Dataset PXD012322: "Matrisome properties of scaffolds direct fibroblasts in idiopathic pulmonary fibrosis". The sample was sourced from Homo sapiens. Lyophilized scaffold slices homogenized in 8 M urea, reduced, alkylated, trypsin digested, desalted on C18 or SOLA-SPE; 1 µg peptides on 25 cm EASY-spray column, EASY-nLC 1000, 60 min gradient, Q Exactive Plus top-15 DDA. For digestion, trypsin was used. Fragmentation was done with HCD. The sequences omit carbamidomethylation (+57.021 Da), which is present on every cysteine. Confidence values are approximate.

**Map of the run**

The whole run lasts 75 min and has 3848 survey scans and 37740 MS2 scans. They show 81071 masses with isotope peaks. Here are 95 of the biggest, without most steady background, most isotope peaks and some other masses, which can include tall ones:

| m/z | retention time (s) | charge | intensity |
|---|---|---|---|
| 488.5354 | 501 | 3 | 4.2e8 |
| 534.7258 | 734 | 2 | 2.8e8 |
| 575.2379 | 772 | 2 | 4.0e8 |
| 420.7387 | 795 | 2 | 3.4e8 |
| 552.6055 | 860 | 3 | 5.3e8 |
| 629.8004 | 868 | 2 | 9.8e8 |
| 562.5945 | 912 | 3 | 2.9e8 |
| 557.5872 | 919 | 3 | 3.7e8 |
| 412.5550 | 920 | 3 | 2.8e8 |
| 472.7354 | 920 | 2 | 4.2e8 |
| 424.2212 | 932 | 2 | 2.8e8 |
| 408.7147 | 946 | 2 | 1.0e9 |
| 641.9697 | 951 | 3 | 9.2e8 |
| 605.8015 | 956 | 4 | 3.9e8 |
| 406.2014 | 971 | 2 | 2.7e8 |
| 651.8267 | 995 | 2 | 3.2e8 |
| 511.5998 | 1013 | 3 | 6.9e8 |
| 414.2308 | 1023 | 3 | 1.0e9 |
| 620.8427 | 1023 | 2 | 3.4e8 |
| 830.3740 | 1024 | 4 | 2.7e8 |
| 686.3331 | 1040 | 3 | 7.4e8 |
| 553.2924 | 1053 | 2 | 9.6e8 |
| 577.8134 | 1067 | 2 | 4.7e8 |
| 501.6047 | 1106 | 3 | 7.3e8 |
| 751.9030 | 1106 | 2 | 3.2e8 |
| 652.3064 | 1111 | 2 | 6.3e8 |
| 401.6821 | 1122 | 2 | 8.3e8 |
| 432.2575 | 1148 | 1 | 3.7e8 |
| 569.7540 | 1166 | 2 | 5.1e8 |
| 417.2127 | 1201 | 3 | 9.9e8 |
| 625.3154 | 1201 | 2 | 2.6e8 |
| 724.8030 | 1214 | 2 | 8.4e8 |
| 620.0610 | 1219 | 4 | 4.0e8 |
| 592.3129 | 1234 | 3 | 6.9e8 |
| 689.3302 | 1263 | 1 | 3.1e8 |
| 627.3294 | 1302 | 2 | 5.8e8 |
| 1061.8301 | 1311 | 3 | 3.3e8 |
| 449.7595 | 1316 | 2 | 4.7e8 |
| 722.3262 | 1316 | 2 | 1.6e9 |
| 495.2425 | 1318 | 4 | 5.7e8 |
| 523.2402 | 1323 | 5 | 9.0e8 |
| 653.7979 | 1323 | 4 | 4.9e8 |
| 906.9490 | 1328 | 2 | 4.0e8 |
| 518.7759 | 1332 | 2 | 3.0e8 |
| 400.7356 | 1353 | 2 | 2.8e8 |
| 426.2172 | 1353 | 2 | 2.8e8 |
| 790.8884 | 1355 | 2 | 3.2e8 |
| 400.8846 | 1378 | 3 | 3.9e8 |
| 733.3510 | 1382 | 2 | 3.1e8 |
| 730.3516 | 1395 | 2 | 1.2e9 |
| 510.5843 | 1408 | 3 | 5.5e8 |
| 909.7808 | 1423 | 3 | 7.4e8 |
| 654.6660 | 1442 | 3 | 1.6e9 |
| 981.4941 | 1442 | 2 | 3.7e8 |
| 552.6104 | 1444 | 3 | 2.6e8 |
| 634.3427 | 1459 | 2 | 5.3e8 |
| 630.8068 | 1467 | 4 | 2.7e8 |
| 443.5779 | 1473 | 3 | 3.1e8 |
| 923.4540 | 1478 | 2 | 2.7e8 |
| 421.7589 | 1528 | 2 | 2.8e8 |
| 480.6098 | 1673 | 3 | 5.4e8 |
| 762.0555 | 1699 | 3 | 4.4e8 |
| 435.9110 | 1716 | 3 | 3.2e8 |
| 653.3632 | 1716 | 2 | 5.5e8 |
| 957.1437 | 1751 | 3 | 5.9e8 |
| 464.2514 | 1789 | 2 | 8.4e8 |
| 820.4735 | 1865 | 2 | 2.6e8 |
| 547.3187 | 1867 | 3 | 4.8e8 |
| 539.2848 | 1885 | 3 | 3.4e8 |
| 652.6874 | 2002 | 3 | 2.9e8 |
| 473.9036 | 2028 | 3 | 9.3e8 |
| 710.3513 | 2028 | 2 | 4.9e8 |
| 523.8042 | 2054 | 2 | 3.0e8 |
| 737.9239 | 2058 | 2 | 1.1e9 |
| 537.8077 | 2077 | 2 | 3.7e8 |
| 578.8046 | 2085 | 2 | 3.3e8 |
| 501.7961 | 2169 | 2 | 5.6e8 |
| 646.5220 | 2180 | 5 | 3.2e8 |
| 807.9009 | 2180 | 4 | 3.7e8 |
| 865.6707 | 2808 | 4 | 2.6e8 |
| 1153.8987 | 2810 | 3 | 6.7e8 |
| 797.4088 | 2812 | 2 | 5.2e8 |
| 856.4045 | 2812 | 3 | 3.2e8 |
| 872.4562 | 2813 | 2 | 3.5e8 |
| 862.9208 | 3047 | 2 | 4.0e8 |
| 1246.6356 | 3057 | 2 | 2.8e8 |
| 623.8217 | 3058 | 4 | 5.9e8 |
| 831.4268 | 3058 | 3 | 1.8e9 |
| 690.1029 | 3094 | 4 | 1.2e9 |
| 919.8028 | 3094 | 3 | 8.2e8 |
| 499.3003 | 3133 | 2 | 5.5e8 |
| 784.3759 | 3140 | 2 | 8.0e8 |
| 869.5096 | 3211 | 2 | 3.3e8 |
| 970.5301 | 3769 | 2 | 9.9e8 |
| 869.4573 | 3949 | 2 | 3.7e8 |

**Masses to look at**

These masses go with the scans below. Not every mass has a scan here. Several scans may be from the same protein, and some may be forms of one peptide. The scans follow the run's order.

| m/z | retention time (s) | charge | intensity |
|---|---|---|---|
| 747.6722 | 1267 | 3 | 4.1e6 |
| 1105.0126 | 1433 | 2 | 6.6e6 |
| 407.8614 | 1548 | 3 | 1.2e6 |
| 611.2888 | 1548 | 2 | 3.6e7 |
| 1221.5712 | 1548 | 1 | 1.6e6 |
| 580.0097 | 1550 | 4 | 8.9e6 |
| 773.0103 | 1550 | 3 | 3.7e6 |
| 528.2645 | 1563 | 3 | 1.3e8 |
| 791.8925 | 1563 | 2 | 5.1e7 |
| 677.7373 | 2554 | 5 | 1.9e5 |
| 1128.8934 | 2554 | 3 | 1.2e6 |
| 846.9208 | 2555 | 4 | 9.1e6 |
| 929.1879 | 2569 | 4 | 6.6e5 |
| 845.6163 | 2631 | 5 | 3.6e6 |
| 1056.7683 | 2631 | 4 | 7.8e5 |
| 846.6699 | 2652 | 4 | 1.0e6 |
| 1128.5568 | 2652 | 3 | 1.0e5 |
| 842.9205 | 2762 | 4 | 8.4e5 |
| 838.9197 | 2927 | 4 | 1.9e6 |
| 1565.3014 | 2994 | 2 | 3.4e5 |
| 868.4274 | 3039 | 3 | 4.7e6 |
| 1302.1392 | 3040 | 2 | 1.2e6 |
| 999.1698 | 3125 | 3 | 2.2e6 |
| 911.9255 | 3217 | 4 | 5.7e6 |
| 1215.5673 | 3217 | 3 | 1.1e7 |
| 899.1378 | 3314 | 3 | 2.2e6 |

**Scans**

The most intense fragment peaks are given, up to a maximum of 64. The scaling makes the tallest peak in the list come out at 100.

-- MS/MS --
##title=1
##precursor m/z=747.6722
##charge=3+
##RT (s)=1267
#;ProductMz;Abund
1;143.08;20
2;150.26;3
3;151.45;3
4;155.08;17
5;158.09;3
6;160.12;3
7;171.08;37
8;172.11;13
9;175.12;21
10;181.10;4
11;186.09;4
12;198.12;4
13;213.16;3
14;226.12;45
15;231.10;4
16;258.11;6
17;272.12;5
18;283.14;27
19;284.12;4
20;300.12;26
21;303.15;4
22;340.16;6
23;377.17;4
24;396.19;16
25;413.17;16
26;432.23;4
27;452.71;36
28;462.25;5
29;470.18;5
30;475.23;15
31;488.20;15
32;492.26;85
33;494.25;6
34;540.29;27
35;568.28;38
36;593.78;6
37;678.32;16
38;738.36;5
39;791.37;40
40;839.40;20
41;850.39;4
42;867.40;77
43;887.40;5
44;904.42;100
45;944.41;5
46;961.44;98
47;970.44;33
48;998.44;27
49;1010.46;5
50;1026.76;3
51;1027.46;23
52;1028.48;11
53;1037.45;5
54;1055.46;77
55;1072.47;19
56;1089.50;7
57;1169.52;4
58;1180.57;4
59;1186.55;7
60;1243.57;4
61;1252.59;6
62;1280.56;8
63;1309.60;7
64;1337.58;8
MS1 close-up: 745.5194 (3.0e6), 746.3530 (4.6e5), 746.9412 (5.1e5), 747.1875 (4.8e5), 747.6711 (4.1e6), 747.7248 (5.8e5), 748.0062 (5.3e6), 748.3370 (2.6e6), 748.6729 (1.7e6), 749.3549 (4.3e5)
Possible sequences:
* RGP[Oxidation]P[Oxidation]GAP[Oxidation]GEMGPQGP[Oxidation]P[Oxidation]GEP[Oxidation]GFR [moderate]
Protein: Collagen alpha-2(IV) chain (COL4A2, P08572), if the peptide is right
Interpreted peaks:
904.42,y8
961.44,y9
492.26,y4
867.40,b9
1055.46,b11
226.12,internal PQ
791.37,y7
568.28,b6
171.08,internal GP[Oxidation]
452.71,y8++
970.44,a10
540.29,a6
998.44,b10
283.14,internal GPQ
300.12,internal P[Oxidation]GE
1027.46,a11
175.12,y1
839.40,a9
143.08,internal GP[Oxidation]-CO
1072.47,y10-NH3
155.08,internal GP
678.32,y6
396.19,y7++
413.17,internal P[Oxidation]P[Oxidation]GE
475.23,y4-NH3
1280.56,b13
1337.58,b14
1309.60,a14
1186.55,y11
1089.50,y10
340.16,internal GPQG
593.78,y11++
944.41,y9-NH3
1037.45,b11-H2O
1243.57,y12
1169.52,y11-NH3
284.12,internal GP[Oxidation]P[Oxidation]
186.09,internal QG
198.12,internal PQ-CO
158.09,y1-NH3

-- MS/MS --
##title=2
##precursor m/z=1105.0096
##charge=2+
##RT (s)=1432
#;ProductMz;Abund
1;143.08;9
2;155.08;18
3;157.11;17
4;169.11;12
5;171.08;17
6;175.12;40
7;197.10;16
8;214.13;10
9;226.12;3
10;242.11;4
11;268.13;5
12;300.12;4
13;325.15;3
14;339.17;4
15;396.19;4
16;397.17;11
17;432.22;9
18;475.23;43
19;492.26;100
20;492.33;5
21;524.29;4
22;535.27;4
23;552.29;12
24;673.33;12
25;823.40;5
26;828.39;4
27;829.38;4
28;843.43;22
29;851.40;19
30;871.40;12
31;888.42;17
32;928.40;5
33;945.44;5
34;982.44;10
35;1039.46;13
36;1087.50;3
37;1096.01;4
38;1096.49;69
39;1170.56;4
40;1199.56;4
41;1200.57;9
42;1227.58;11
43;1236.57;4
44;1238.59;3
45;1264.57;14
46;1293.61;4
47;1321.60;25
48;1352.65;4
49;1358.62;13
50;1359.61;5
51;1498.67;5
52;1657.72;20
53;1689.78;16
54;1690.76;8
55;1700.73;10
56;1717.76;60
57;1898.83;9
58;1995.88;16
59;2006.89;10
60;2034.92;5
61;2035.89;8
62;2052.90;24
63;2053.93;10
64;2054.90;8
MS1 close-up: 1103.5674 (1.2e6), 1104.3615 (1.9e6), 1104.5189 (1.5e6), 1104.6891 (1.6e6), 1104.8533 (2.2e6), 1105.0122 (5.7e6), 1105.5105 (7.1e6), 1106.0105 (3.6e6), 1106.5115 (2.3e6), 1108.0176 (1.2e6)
Possible sequences:
* RGPP[Oxidation]GAP[Oxidation]GEMGPQGPP[Oxidation]GEP[Oxidation]GFR [moderate]
Protein: Collagen alpha-2(IV) chain (COL4A2, P08572), if the peptide is right
Interpreted peaks:
492.26,y4
1096.49,prec-NH3++
1717.76,b18
475.23,y4-NH3
175.12,y1
1321.60,b14
2052.90,y21
1657.72,y16
851.40,b9
155.08,internal GP
157.11,y1-H2O
171.08,internal P[Oxidation]G
888.42,y8
1995.88,y20
197.10,b2-NH3
1264.57,b13
1039.46,b11
1358.62,y13
871.40,y8-NH3
552.29,b6
1227.58,y12
397.17,internal PP[Oxidation]GE
1700.73,b18-NH3
214.13,b2
982.44,b10
143.08,internal P[Oxidation]G-CO
1898.83,y19
2035.89,y21-NH3
2034.92,b21
823.40,a9
945.44,y9
268.13,internal GPP[Oxidation]
300.12,internal P[Oxidation]GE
339.17,internal PP[Oxidation]GA
524.29,a6
396.19,internal QGPP[Oxidation]
829.38,y16++
1170.56,y11
1096.01,prec-H2O++
535.27,b6-NH3
242.11,internal P[Oxidation]GA
226.12,internal PQ

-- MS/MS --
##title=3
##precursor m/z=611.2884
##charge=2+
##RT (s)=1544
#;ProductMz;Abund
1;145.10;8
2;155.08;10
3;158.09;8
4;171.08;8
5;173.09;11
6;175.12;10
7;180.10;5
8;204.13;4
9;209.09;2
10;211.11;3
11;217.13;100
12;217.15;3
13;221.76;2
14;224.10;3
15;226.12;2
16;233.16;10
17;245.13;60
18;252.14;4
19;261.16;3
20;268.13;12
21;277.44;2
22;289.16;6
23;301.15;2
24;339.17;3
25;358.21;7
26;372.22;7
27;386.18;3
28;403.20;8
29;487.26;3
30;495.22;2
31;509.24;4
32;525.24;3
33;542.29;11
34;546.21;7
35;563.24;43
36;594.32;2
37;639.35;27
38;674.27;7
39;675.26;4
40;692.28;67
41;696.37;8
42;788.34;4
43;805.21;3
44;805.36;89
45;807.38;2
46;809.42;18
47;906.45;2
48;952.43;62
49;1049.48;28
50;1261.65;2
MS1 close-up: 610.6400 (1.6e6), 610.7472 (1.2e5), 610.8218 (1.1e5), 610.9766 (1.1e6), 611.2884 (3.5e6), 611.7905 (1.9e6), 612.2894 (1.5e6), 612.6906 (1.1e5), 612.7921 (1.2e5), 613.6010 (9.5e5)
Possible sequences:
* ATPFIECNGGR [very high]
Protein: Collagen alpha-2(IV) chain (COL4A2, P08572)
Interpreted peaks:
217.13,internal PF-CO
805.36,y7
692.28,y6
952.43,y8
245.13,internal PF
563.24,y5
1049.48,y9
173.09,b2
155.08,b2-H2O
175.12,y1
233.16,internal FI-CO
158.09,y1-NH3
145.10,a2
403.20,y4
546.21,y5-NH3
674.27,y6-H2O
358.21,internal PFI
289.16,y3
675.26,y6-NH3
788.34,y7-NH3
252.14,b3-H2O
525.24,y9++
261.16,internal FI
386.18,y4-NH3

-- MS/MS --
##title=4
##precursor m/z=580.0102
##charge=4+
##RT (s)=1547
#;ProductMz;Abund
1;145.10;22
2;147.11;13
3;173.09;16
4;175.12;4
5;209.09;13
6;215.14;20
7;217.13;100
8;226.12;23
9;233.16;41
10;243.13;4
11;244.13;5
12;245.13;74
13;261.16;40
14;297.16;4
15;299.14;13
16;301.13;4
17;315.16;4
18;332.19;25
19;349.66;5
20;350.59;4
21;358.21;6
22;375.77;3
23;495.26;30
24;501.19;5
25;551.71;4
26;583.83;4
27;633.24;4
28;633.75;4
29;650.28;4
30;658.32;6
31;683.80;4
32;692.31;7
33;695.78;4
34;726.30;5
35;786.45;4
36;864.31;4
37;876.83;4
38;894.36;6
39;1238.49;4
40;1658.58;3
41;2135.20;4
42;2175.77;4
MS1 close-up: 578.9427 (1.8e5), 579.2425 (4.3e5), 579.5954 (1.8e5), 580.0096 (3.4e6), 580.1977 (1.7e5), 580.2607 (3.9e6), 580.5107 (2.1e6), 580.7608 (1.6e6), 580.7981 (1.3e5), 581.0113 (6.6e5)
Possible sequences:
* ATPFIECN[Deamidated]GGRGTCHYYANK [high]
Protein: Collagen alpha-2(IV) chain (COL4A2, P08572)
Interpreted peaks:
261.16,y2
495.26,y4
332.19,y3
145.10,a2
173.09,b2
147.11,y1
692.31,y12++
894.36,y15++
658.32,y5
358.21,internal PFI
244.13,y2-NH3
683.80,y12-NH3++
315.16,y3-NH3

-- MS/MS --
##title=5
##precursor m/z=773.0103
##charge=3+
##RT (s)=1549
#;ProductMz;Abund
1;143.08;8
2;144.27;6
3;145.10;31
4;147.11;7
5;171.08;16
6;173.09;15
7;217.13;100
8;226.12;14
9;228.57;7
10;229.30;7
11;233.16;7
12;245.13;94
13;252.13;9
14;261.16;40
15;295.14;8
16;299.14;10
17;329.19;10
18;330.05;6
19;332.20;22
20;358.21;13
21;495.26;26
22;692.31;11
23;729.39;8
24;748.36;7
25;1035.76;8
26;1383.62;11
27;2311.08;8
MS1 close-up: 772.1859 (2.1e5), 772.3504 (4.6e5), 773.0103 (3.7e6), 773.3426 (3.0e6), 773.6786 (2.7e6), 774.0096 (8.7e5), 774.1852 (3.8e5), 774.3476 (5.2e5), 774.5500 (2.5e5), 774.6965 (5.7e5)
The same neutral mass as scan 4, at another charge and at about the same time. The peaks in common include that scan's b2, y1, y2, y3, y4 and y12++.
Possible sequences:
* ATPFIECN[Deamidated]GGRGTCHYYANK [high]
Protein: Collagen alpha-2(IV) chain (COL4A2, P08572)
Interpreted peaks:
261.16,y2
145.10,a2
495.26,y4
332.20,y3
173.09,b2
358.21,internal PFI
692.31,y12++
1383.62,y12
252.13,b3-H2O
147.11,y1

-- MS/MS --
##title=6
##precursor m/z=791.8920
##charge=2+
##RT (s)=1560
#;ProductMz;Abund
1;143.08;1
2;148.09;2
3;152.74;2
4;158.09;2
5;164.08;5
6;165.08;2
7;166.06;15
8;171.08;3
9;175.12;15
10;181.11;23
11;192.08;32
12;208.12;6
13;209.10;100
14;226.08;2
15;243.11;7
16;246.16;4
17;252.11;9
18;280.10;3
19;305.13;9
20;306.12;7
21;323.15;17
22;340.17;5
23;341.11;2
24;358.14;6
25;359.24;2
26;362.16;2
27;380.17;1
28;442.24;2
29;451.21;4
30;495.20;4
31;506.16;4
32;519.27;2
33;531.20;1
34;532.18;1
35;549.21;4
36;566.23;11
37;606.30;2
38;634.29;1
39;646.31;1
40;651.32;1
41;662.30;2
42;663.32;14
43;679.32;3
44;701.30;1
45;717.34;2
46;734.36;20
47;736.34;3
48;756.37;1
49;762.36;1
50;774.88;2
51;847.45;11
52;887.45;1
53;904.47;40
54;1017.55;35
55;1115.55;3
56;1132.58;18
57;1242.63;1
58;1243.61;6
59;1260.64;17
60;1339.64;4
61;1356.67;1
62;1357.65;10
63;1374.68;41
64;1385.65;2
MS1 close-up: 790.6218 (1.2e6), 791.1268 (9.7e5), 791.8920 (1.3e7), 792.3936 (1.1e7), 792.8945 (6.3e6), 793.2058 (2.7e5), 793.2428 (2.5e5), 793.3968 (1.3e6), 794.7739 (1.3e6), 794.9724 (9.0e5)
Possible sequences:
* AHNQDLGLAGSCLAR [very high]
Protein: Collagen alpha-2(IV) chain (COL4A2, P08572)
Interpreted peaks:
209.10,b2
1374.68,y13
904.47,y9
1017.55,y10
181.11,a2
734.36,y7
1132.58,y11
1260.64,y12
323.15,b3
175.12,y1
663.32,y6
566.23,b5
847.45,y8
1357.65,y13-NH3
305.13,b3-H2O
252.11,internal HN
243.11,internal NQ
306.12,b3-NH3
1243.61,y12-NH3
358.14,internal NQD
246.16,y2
495.20,internal HNQD
549.21,b5-NH3
451.21,b4
736.34,b7
679.32,b6
1115.55,y11-NH3
519.27,y4
717.34,y7-NH3
606.30,y5
359.24,y3
662.30,b6-NH3
158.09,y1-NH3
380.17,internal HNQ
887.45,y9-NH3
651.32,a6
1242.63,y12-H2O
756.37,y14++
1356.67,y13-H2O

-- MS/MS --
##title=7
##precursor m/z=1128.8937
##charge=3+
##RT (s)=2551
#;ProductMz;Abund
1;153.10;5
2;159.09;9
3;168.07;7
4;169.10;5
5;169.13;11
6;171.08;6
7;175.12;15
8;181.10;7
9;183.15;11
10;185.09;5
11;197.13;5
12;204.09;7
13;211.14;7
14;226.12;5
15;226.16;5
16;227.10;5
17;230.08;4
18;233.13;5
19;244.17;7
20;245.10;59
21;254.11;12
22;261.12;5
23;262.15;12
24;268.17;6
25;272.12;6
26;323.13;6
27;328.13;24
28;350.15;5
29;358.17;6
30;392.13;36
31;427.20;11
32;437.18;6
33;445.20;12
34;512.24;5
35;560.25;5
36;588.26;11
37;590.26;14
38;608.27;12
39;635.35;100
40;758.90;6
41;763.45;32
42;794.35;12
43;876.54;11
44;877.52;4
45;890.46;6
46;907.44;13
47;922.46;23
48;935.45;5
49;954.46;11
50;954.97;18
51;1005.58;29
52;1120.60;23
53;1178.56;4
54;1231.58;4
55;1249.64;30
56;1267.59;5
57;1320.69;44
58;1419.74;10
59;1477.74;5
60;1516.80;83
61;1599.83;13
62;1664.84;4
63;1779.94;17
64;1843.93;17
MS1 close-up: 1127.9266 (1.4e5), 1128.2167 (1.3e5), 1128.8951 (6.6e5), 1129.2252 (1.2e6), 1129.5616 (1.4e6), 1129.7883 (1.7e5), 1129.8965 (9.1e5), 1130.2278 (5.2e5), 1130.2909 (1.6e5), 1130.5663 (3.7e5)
Possible sequences:
* NDKSYWLSTTAPLPM[Oxidation]M[Oxidation]PVAEDEIKPYISR [very high]
Protein: Collagen alpha-2(IV) chain (COL4A2, P08572)
Interpreted peaks:
635.35,y5
1516.80,y13
245.10,internal PM[Oxidation]
1320.69,y11
392.13,internal PM[Oxidation]M[Oxidation]
763.45,y6
1249.64,y10
1005.58,y8
922.46,y16-CH4SO++
1120.60,y9
954.97,y16++ isotope
1843.93,y16-CH4SO
175.12,y1
590.26,b5-H2O
907.44,b7
1599.83,y14-CH4SO
608.27,b5
262.15,y2
794.35,b6
445.20,b4
183.15,internal PL-CO
588.26,internal PM[Oxidation]M[Oxidation]PV
169.13,internal PV-CO
427.20,b4-H2O
954.46,y16++
1419.74,y12
159.09,imm(W)
211.14,internal PL
171.08,b3-NH3++
268.17,internal PVA
358.17,b3
758.90,y13++
437.18,internal SYW
261.12,internal PY
350.15,internal YW
1267.59,b11
197.13,internal PV
1477.74,b13
226.16,internal KP
233.13,internal PY-CO
512.24,internal PVAED
169.10,internal AP
230.08,b2
1178.56,b10-H2O

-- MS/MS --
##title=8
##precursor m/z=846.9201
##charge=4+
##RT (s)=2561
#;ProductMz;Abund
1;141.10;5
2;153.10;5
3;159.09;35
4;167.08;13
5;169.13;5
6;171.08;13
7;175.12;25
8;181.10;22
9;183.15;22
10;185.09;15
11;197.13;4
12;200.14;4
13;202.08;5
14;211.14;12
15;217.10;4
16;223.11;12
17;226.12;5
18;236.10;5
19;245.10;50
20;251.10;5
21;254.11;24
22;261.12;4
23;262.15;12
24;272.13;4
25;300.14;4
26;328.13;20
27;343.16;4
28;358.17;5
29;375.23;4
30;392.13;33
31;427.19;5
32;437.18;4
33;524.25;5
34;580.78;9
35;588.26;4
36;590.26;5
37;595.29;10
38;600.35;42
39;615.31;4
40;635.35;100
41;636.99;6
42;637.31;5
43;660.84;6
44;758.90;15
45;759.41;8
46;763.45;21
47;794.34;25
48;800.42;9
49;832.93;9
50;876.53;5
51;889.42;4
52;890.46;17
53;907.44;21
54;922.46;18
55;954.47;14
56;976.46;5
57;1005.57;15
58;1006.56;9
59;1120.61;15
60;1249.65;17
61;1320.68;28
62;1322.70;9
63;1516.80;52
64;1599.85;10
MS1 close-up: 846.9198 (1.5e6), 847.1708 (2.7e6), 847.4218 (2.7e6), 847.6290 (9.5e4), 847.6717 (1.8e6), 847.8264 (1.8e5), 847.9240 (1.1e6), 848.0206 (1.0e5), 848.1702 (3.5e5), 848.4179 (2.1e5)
The same neutral mass as scan 7, in a different charge state and at about the same time. Shared peaks include that scan's y6, y8, y9, y10, y11, y13, y13++ and y16++.
Possible sequences:
* NDKSYWLSTTAPLPM[Oxidation]M[Oxidation]PVAEDEIKPYISR [very high]
Protein: Collagen alpha-2(IV) chain (COL4A2, P08572)
Interpreted peaks:
635.35,y5
1516.80,y13
245.10,internal PM[Oxidation]
159.09,imm(W)
392.13,internal PM[Oxidation]M[Oxidation]
1320.68,y11
175.12,y1
794.34,b6
183.15,internal PL-CO
763.45,y6
907.44,b7
922.46,y16-CH4SO++
1249.65,y10
1120.61,y9
1005.57,y8
758.90,y13++
954.47,y16++
171.08,b3-NH3++
262.15,y2
211.14,internal PL
223.11,b4++
660.84,y11++
590.26,b5-H2O
169.13,internal PV-CO
251.10,internal SY
202.08,a2
976.46,b8-H2O
876.53,y7
358.17,b3
427.19,b4-H2O
261.12,internal PY
889.42,b7-H2O
217.10,internal PM[Oxidation]-CO
437.18,internal SYW
197.13,internal PV
588.26,internal PM[Oxidation]M[Oxidation]PV
375.23,y3

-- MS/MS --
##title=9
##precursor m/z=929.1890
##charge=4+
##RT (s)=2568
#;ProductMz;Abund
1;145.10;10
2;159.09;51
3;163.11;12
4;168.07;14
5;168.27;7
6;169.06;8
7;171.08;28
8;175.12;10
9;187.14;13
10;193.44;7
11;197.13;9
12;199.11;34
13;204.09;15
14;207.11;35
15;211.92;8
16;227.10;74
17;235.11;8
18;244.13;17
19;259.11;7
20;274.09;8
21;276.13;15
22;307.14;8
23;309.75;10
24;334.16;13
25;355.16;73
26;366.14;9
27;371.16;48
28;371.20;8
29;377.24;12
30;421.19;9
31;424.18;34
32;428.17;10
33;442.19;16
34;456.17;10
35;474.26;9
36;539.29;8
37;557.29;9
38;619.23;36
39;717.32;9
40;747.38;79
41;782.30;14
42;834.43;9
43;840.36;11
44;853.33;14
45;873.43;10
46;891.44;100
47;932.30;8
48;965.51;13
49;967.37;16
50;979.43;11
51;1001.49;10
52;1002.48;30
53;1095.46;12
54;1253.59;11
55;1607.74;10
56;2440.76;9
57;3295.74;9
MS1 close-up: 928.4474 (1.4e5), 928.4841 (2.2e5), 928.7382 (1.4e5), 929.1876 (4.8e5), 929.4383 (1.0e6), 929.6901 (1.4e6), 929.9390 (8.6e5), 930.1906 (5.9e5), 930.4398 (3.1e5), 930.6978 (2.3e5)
Possible sequences: no peptide assigned

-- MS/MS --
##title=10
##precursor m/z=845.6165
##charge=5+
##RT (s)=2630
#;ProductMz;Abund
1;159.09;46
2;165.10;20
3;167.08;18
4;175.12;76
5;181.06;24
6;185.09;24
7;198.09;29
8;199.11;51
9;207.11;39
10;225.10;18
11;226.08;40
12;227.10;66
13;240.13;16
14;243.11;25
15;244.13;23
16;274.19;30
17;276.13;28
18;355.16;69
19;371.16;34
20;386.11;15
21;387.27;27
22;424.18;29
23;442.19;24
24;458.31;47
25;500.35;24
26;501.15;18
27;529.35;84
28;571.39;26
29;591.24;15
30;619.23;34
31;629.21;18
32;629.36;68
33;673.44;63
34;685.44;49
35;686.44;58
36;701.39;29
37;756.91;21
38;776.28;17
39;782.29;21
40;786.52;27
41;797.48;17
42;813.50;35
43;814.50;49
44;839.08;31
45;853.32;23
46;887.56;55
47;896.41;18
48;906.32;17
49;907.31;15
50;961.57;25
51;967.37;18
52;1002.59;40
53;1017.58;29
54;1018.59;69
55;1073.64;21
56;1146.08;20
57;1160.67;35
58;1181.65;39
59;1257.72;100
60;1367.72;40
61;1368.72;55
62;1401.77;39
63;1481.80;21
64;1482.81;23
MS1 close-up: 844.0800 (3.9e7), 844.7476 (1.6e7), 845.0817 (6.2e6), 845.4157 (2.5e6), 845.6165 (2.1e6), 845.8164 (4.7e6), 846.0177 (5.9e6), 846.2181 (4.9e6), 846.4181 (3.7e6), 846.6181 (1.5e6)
Possible sequences: unidentified

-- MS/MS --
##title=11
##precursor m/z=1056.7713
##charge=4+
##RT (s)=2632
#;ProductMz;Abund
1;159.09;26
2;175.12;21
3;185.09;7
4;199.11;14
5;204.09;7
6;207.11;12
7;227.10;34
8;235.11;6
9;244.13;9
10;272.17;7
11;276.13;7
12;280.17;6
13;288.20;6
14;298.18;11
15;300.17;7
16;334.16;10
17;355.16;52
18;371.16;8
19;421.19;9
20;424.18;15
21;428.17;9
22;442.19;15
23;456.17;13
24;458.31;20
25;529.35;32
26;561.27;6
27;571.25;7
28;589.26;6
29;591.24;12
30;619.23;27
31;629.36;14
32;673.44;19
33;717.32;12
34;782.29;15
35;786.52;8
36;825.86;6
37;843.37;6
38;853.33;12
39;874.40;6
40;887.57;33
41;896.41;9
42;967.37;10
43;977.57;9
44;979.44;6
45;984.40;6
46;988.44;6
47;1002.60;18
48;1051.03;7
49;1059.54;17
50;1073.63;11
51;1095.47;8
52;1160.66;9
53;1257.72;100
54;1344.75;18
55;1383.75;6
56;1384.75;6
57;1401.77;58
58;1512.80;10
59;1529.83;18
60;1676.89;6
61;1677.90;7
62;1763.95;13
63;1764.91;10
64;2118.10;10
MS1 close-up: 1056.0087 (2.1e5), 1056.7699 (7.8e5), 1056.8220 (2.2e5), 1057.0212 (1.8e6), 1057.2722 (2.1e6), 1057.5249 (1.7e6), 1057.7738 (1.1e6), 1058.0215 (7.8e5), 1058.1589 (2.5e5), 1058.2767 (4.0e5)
Possible sequences: unassigned

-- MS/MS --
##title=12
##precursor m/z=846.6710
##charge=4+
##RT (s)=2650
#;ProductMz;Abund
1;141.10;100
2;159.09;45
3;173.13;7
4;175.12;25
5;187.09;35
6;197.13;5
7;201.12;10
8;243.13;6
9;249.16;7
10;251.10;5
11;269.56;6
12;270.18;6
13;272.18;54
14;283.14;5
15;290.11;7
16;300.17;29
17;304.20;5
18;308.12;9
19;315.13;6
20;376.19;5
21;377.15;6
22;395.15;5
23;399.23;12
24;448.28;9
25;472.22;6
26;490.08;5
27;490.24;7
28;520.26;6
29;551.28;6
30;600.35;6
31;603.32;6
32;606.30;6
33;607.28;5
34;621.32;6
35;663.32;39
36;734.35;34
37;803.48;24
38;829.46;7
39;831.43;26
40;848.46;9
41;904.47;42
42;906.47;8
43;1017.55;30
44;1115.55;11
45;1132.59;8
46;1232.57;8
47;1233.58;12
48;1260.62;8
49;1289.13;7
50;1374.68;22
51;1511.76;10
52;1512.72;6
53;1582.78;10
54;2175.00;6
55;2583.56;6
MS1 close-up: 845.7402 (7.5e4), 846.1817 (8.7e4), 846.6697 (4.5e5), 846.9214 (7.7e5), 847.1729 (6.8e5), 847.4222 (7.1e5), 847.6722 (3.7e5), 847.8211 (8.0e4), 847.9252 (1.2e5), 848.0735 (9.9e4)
Compared with scan 6, this peptide measures about 1800.89 Da heavier. The peaks in common include that scan's y1, y5, y6, y7, y9, y10, y11 and y13.
Possible sequences:
* LWSGYSLLYFEGQEKAHNQDLGLAGSCLAR [very high]
Protein: Collagen alpha-2(IV) chain (COL4A2, P08572)
Interpreted peaks:
272.18,a2
159.09,imm(W)
904.47,y9
663.32,y6
734.35,y7
1017.55,y10
300.17,b2
175.12,y1
1374.68,y13
399.23,internal DLGL
1115.55,y11-NH3
1511.76,y14
1582.78,y15
201.12,internal SL
308.12,internal SGY
1132.59,y11
173.13,internal SL-CO
1289.13,y23++
290.11,internal SGY-H2O
606.30,y5
315.13,internal EGQ
607.28,b5
251.10,internal YS

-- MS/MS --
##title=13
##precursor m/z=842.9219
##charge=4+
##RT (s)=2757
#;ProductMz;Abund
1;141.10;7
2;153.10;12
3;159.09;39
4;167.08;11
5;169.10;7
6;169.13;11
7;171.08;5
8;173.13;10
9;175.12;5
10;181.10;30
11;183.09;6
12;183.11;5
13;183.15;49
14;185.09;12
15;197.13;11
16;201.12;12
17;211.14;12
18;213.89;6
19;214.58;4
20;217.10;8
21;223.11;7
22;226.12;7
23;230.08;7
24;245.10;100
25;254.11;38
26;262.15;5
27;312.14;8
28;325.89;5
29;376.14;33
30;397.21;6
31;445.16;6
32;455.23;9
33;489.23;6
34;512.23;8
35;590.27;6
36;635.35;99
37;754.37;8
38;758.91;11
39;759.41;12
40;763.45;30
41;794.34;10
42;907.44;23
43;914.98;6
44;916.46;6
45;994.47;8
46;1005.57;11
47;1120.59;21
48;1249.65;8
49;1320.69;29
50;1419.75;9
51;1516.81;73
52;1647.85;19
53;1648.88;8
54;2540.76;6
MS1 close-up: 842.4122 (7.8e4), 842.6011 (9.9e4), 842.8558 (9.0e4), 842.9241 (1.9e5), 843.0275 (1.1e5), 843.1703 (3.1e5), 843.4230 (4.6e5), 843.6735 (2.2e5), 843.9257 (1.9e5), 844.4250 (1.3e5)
Relative to scan 8, the neutral mass is about 15.99 Da lighter. Shared peaks include scan 8's y5, y6, y8, y9, y10, y11, y13 and y13++.
Possible sequences:
* NDKSYWLSTTAPLPM[Oxidation]MPVAEDEIKPYISR [high]
* NDKSYWLSTTAPLPMM[Oxidation]PVAEDEIKPYISR [very low]
Protein: Collagen alpha-2(IV) chain (COL4A2, P08572)
Interpreted peaks for the leading candidate:
245.10,internal PM[Oxidation]
635.35,y5
1516.81,y13
183.15,internal PL-CO
159.09,imm(W)
376.14,internal PM[Oxidation]M
763.45,y6
1320.69,y11
907.44,b7
1120.59,y9
1647.85,y14
201.12,internal LS
211.14,internal PL
1005.57,y8
197.13,internal PV
169.13,internal PV-CO
758.91,y13++
173.13,internal LS-CO
794.34,b6
455.23,internal PLPM[Oxidation]
1419.75,y12
1249.65,y10
217.10,internal PM[Oxidation]-CO
994.47,b8
230.08,b2
141.10,internal AP-CO
169.10,internal AP
223.11,b4++
445.16,internal AEDE
590.27,b5-H2O
397.21,internal PVAE
489.23,b8-NH3++
183.11,internal LS-H2O
171.08,b3-NH3++
175.12,y1
262.15,y2

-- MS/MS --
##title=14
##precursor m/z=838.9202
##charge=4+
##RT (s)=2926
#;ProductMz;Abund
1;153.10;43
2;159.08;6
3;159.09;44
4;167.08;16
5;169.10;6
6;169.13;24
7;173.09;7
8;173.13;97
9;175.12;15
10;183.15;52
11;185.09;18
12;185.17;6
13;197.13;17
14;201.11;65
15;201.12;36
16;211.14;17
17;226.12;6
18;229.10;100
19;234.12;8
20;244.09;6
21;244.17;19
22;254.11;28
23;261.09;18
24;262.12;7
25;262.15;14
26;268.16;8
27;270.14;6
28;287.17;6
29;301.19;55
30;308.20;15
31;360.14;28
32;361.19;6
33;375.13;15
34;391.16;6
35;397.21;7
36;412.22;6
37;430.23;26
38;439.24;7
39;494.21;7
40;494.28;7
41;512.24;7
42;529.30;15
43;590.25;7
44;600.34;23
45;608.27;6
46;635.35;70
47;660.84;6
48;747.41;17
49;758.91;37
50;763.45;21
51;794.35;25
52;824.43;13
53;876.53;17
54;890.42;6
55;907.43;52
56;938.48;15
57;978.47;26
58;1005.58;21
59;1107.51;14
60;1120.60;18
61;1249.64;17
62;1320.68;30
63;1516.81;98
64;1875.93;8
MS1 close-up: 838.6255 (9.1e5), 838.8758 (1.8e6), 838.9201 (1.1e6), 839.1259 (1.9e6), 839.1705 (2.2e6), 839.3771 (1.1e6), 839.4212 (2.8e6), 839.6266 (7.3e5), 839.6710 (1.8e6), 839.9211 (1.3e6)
Compared with scan 13, the neutral mass is about 16.01 Da lighter. The peaks in common include scan 13's y5, y6, y8, y9, y10, y11, y13 and y13++.
Possible sequences:
* NDKSYWLSTTAPLPMMPVAEDEIKPYISR [very high]
Protein: Collagen alpha-2(IV) chain (COL4A2, P08572)
Interpreted peaks:
1516.81,y13
635.35,y5
907.43,b7
159.09,imm(W)
758.91,y13++
1320.68,y11
360.14,internal PMM
794.35,b6
1005.58,y8
763.45,y6
1120.60,y9
1249.64,y10
876.53,y7
175.12,y1
308.20,internal PLP
938.48,y16++
262.15,y2
824.43,y14++
1875.93,y16
268.16,internal PVA
494.28,y8-H2O++
397.21,internal PVAE
439.24,internal PLPM
590.25,b5-H2O
890.42,b7-NH3
608.27,b5
270.14,internal TAP
660.84,y11++

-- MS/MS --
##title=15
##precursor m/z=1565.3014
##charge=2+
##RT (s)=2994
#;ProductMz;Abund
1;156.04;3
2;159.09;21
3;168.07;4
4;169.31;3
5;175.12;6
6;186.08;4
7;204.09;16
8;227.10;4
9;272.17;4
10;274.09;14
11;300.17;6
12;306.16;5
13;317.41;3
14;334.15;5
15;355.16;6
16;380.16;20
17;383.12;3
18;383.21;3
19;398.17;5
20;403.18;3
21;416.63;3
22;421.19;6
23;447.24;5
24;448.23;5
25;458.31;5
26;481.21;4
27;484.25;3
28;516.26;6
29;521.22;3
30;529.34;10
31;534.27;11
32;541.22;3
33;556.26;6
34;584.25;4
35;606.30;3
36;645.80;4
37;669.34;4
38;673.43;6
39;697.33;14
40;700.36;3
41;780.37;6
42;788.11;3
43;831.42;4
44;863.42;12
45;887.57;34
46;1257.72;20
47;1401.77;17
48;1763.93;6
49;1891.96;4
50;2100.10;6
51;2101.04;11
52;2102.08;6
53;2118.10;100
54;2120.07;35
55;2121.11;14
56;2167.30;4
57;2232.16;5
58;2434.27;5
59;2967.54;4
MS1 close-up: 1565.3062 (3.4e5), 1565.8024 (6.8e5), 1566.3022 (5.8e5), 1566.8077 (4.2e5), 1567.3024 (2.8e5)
Possible sequences: no peptide assigned

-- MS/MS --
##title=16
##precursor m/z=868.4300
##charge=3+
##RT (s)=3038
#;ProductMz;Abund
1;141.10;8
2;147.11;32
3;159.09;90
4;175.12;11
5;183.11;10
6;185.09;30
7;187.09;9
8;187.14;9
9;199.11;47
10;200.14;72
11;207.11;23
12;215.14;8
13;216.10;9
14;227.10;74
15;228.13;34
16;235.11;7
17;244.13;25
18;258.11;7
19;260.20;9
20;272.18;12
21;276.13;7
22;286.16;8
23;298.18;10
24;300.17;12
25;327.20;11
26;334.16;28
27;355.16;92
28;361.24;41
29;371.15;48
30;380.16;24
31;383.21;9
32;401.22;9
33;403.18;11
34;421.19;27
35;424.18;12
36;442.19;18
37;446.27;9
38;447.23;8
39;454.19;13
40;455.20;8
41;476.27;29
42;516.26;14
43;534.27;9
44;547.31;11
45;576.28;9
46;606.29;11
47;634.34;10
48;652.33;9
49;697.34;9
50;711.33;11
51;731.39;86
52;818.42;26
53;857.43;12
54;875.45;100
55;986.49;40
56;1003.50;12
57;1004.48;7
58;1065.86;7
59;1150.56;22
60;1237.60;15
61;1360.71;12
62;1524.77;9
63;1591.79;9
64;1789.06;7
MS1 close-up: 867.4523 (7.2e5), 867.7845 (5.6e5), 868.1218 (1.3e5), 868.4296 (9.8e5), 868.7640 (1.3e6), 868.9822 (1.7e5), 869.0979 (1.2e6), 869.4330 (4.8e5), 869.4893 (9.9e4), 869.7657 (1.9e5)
Possible sequences:
* YSFWLTTIPEQSFQGSPSADTLK [very high]
Protein: Collagen alpha-2(IV) chain (COL4A2, P08572)
Interpreted peaks:
875.45,y9
355.16,internal PEQ
159.09,imm(W)
731.39,y7
227.10,internal PE
371.15,internal PSAD
199.11,internal PE-CO
361.24,y3
986.49,y10-NH3
147.11,y1
185.09,internal SP
476.27,y4
334.16,internal FW
421.19,internal SFW
818.42,y8
380.16,b3-H2O
207.11,internal SF-CO
1150.56,y11
442.19,internal PEQS
1237.60,y12
1003.50,y10
857.43,y9-H2O
300.17,internal WL
272.18,internal WL-CO
403.18,internal SFW-H2O
547.31,y5
634.34,y6
260.20,y2
216.10,internal QS
697.34,b5
187.14,internal LT-CO
215.14,internal LT
235.11,internal SF
276.13,internal FQ
258.11,internal EQ

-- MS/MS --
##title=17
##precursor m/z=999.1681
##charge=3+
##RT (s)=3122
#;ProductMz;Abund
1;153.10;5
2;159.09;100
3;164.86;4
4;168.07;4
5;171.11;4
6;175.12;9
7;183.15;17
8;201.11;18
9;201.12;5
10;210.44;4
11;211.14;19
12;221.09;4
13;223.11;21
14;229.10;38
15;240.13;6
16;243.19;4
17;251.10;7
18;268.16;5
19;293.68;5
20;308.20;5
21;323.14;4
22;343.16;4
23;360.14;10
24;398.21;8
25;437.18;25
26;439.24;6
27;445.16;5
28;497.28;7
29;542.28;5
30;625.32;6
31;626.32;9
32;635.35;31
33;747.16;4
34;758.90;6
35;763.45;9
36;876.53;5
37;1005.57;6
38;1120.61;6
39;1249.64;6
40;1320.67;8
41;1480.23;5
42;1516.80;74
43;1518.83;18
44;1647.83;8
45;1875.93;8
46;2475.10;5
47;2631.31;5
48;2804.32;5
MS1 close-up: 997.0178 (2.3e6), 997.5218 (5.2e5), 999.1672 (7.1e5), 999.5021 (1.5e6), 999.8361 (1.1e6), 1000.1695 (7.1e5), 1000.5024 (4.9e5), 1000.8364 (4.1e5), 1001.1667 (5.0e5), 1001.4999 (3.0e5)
Relative to scan 14, the neutral mass is about 357.17 Da lighter. The peaks in common include that scan's y6, y7, y8, y9, y10, y11, y13 and y13++. Moved by the same mass: scan 14's b5 to 251.10 (b2 here), b6 to 437.18 (b3 here).
Possible sequences:
* SYWLSTTAPLPMMPVAEDEIKPYISR [high]
Protein: Collagen alpha-2(IV) chain (COL4A2, P08572)
Interpreted peaks:
159.09,imm(W)
1516.80,y13
229.10,internal PM
635.35,y5
437.18,b3
223.11,a2
211.14,internal PL
201.11,internal PM-CO
183.15,internal PL-CO
360.14,internal PMM
175.12,y1
763.45,y6
1875.93,b17
1647.83,y14
1320.67,y11
251.10,b2
1005.57,y8
758.90,y13++
625.32,y10++
439.24,internal PLPM
1120.61,y9
1249.64,y10
2804.32,b25-NH3
201.12,internal LS
876.53,y7
445.16,internal AEDE
308.20,internal PLP
268.16,internal PVA
171.11,internal VA

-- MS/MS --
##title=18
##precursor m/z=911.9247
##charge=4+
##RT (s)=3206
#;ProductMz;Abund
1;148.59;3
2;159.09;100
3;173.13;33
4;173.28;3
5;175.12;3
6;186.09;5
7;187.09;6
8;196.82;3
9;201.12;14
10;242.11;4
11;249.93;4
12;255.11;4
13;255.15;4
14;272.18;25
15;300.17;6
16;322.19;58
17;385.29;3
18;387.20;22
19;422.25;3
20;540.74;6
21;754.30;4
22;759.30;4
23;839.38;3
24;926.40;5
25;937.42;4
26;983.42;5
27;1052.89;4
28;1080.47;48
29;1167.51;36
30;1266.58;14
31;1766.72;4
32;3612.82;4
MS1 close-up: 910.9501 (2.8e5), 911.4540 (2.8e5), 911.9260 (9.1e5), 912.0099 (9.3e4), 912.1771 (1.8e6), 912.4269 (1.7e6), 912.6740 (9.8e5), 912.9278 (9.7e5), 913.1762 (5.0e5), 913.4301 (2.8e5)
Possible sequences:
* SLWIGYSFLMHTAAGDEGGGQSLVSPGSCLEDFR [high]
Protein: Collagen alpha-2(IV) chain (COL4A2, P08572)
Interpreted peaks:
159.09,imm(W)
322.19,y2
1080.47,y9
1167.51,y10
173.13,a2
272.18,internal LW-CO
387.20,b3
201.12,b2
1266.58,y11
540.74,y9++
300.17,internal LW
983.42,y8
926.40,y7
186.09,internal GQ
242.11,internal SPG
175.12,y1
839.38,y6

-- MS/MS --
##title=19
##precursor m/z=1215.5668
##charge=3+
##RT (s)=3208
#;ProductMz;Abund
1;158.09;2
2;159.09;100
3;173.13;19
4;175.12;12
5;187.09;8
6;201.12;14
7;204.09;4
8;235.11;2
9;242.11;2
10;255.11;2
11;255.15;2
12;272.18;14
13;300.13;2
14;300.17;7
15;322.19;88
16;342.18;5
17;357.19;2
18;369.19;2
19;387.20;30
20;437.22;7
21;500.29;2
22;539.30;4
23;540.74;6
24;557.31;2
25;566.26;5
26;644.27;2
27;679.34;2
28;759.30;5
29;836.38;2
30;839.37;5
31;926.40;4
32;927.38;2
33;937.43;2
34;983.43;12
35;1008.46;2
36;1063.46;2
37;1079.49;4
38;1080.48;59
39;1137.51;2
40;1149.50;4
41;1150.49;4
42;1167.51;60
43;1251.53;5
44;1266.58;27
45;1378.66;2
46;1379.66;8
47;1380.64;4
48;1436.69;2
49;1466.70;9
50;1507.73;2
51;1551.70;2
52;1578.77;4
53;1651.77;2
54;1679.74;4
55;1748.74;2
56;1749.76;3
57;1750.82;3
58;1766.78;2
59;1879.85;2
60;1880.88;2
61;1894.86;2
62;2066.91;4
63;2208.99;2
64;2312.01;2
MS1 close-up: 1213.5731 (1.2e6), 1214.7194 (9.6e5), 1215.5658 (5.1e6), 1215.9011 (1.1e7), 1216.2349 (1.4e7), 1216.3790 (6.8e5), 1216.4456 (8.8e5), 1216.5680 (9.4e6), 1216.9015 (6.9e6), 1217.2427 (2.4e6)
Same neutral mass as scan 18, at another charge and at about the same time. Shared peaks include that scan's y2, y6, y7, y8, y9, y9++, y10 and y11.
Possible sequences:
* SLWIGYSFLMHTAAGDEGGGQSLVSPGSCLEDFR [very high]
Protein: Collagen alpha-2(IV) chain (COL4A2, P08572)
Interpreted peaks:
159.09,imm(W)
322.19,y2
1167.51,y10
1080.48,y9
387.20,b3
1266.58,y11
173.13,a2
272.18,internal LW-CO
201.12,b2
175.12,y1
983.43,y8
1466.70,y13
1379.66,y12
437.22,y3
300.17,internal LW
540.74,y9++
839.37,y6
566.26,y4
926.40,y7
1578.77,b14
2066.91,y20
1150.49,y10-NH3
539.30,b5-H2O
1149.50,y10-H2O
1750.82,b16
644.27,internal PGSCLE
500.29,b4
1651.77,y15
357.19,internal WIG
1436.69,b12
369.19,b3-H2O
1063.46,y9-NH3
2208.99,y22
1507.73,b13
158.09,y1-NH3
242.11,internal SPG
235.11,internal SF
679.34,y5
557.31,b5
1894.86,y18

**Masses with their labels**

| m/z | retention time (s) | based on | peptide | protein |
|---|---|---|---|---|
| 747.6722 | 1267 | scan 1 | RGP[Oxidation]P[Oxidation]GAP[Oxidation]GEMGPQGP[Oxidation]P[Oxidation]GEP[Oxidation]GFR (uncertain) | COL4A2, if the peptide is right |
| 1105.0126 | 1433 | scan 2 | RGPP[Oxidation]GAP[Oxidation]GEMGPQGPP[Oxidation]GEP[Oxidation]GFR (uncertain) | COL4A2, if the peptide is right |
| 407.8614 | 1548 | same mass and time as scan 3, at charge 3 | ATPFIECNGGR | COL4A2 |
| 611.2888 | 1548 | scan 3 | ATPFIECNGGR | COL4A2 |
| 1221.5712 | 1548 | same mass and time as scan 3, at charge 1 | ATPFIECNGGR | COL4A2 |
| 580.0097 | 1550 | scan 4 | ATPFIECN[Deamidated]GGRGTCHYYANK | COL4A2 |
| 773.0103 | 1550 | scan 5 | ATPFIECN[Deamidated]GGRGTCHYYANK | COL4A2 |
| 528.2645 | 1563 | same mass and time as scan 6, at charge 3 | AHNQDLGLAGSCLAR | COL4A2 |
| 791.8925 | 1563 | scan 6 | AHNQDLGLAGSCLAR | COL4A2 |
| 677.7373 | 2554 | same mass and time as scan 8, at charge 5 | NDKSYWLSTTAPLPM[Oxidation]M[Oxidation]PVAEDEIKPYISR | COL4A2 |
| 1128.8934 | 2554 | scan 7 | NDKSYWLSTTAPLPM[Oxidation]M[Oxidation]PVAEDEIKPYISR | COL4A2 |
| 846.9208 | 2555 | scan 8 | NDKSYWLSTTAPLPM[Oxidation]M[Oxidation]PVAEDEIKPYISR | COL4A2 |
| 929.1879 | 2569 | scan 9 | unassigned | - |
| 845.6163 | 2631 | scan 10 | unassigned | - |
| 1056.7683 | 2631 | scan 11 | unassigned | - |
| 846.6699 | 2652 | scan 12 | LWSGYSLLYFEGQEKAHNQDLGLAGSCLAR | COL4A2 |
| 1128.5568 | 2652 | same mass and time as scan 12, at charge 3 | LWSGYSLLYFEGQEKAHNQDLGLAGSCLAR | COL4A2 |
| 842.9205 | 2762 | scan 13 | NDKSYWLSTTAPLPM[Oxidation]MPVAEDEIKPYISR (site uncertain) | COL4A2 |
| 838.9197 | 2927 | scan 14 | NDKSYWLSTTAPLPMMPVAEDEIKPYISR | COL4A2 |
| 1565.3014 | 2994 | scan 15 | unassigned | - |
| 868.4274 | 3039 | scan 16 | YSFWLTTIPEQSFQGSPSADTLK | COL4A2 |
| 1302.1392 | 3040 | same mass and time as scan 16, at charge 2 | YSFWLTTIPEQSFQGSPSADTLK | COL4A2 |
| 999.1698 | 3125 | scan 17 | SYWLSTTAPLPMMPVAEDEIKPYISR | COL4A2 |
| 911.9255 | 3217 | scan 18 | SLWIGYSFLMHTAAGDEGGGQSLVSPGSCLEDFR | COL4A2 |
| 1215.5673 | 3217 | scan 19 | SLWIGYSFLMHTAAGDEGGGQSLVSPGSCLEDFR | COL4A2 |
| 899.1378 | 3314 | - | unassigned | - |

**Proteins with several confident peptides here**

- Scans 3, 4, 5, 6, 7, 8, 12, 13, 14, 16, 17, 18 and 19: 8 peptides of Collagen alpha-2(IV) chain (COL4A2, P08572). These scans cover residues 1511-1540, 1561-1589 and 1618-1694 of its 1712 residues. Scans 1 and 2 may belong here too.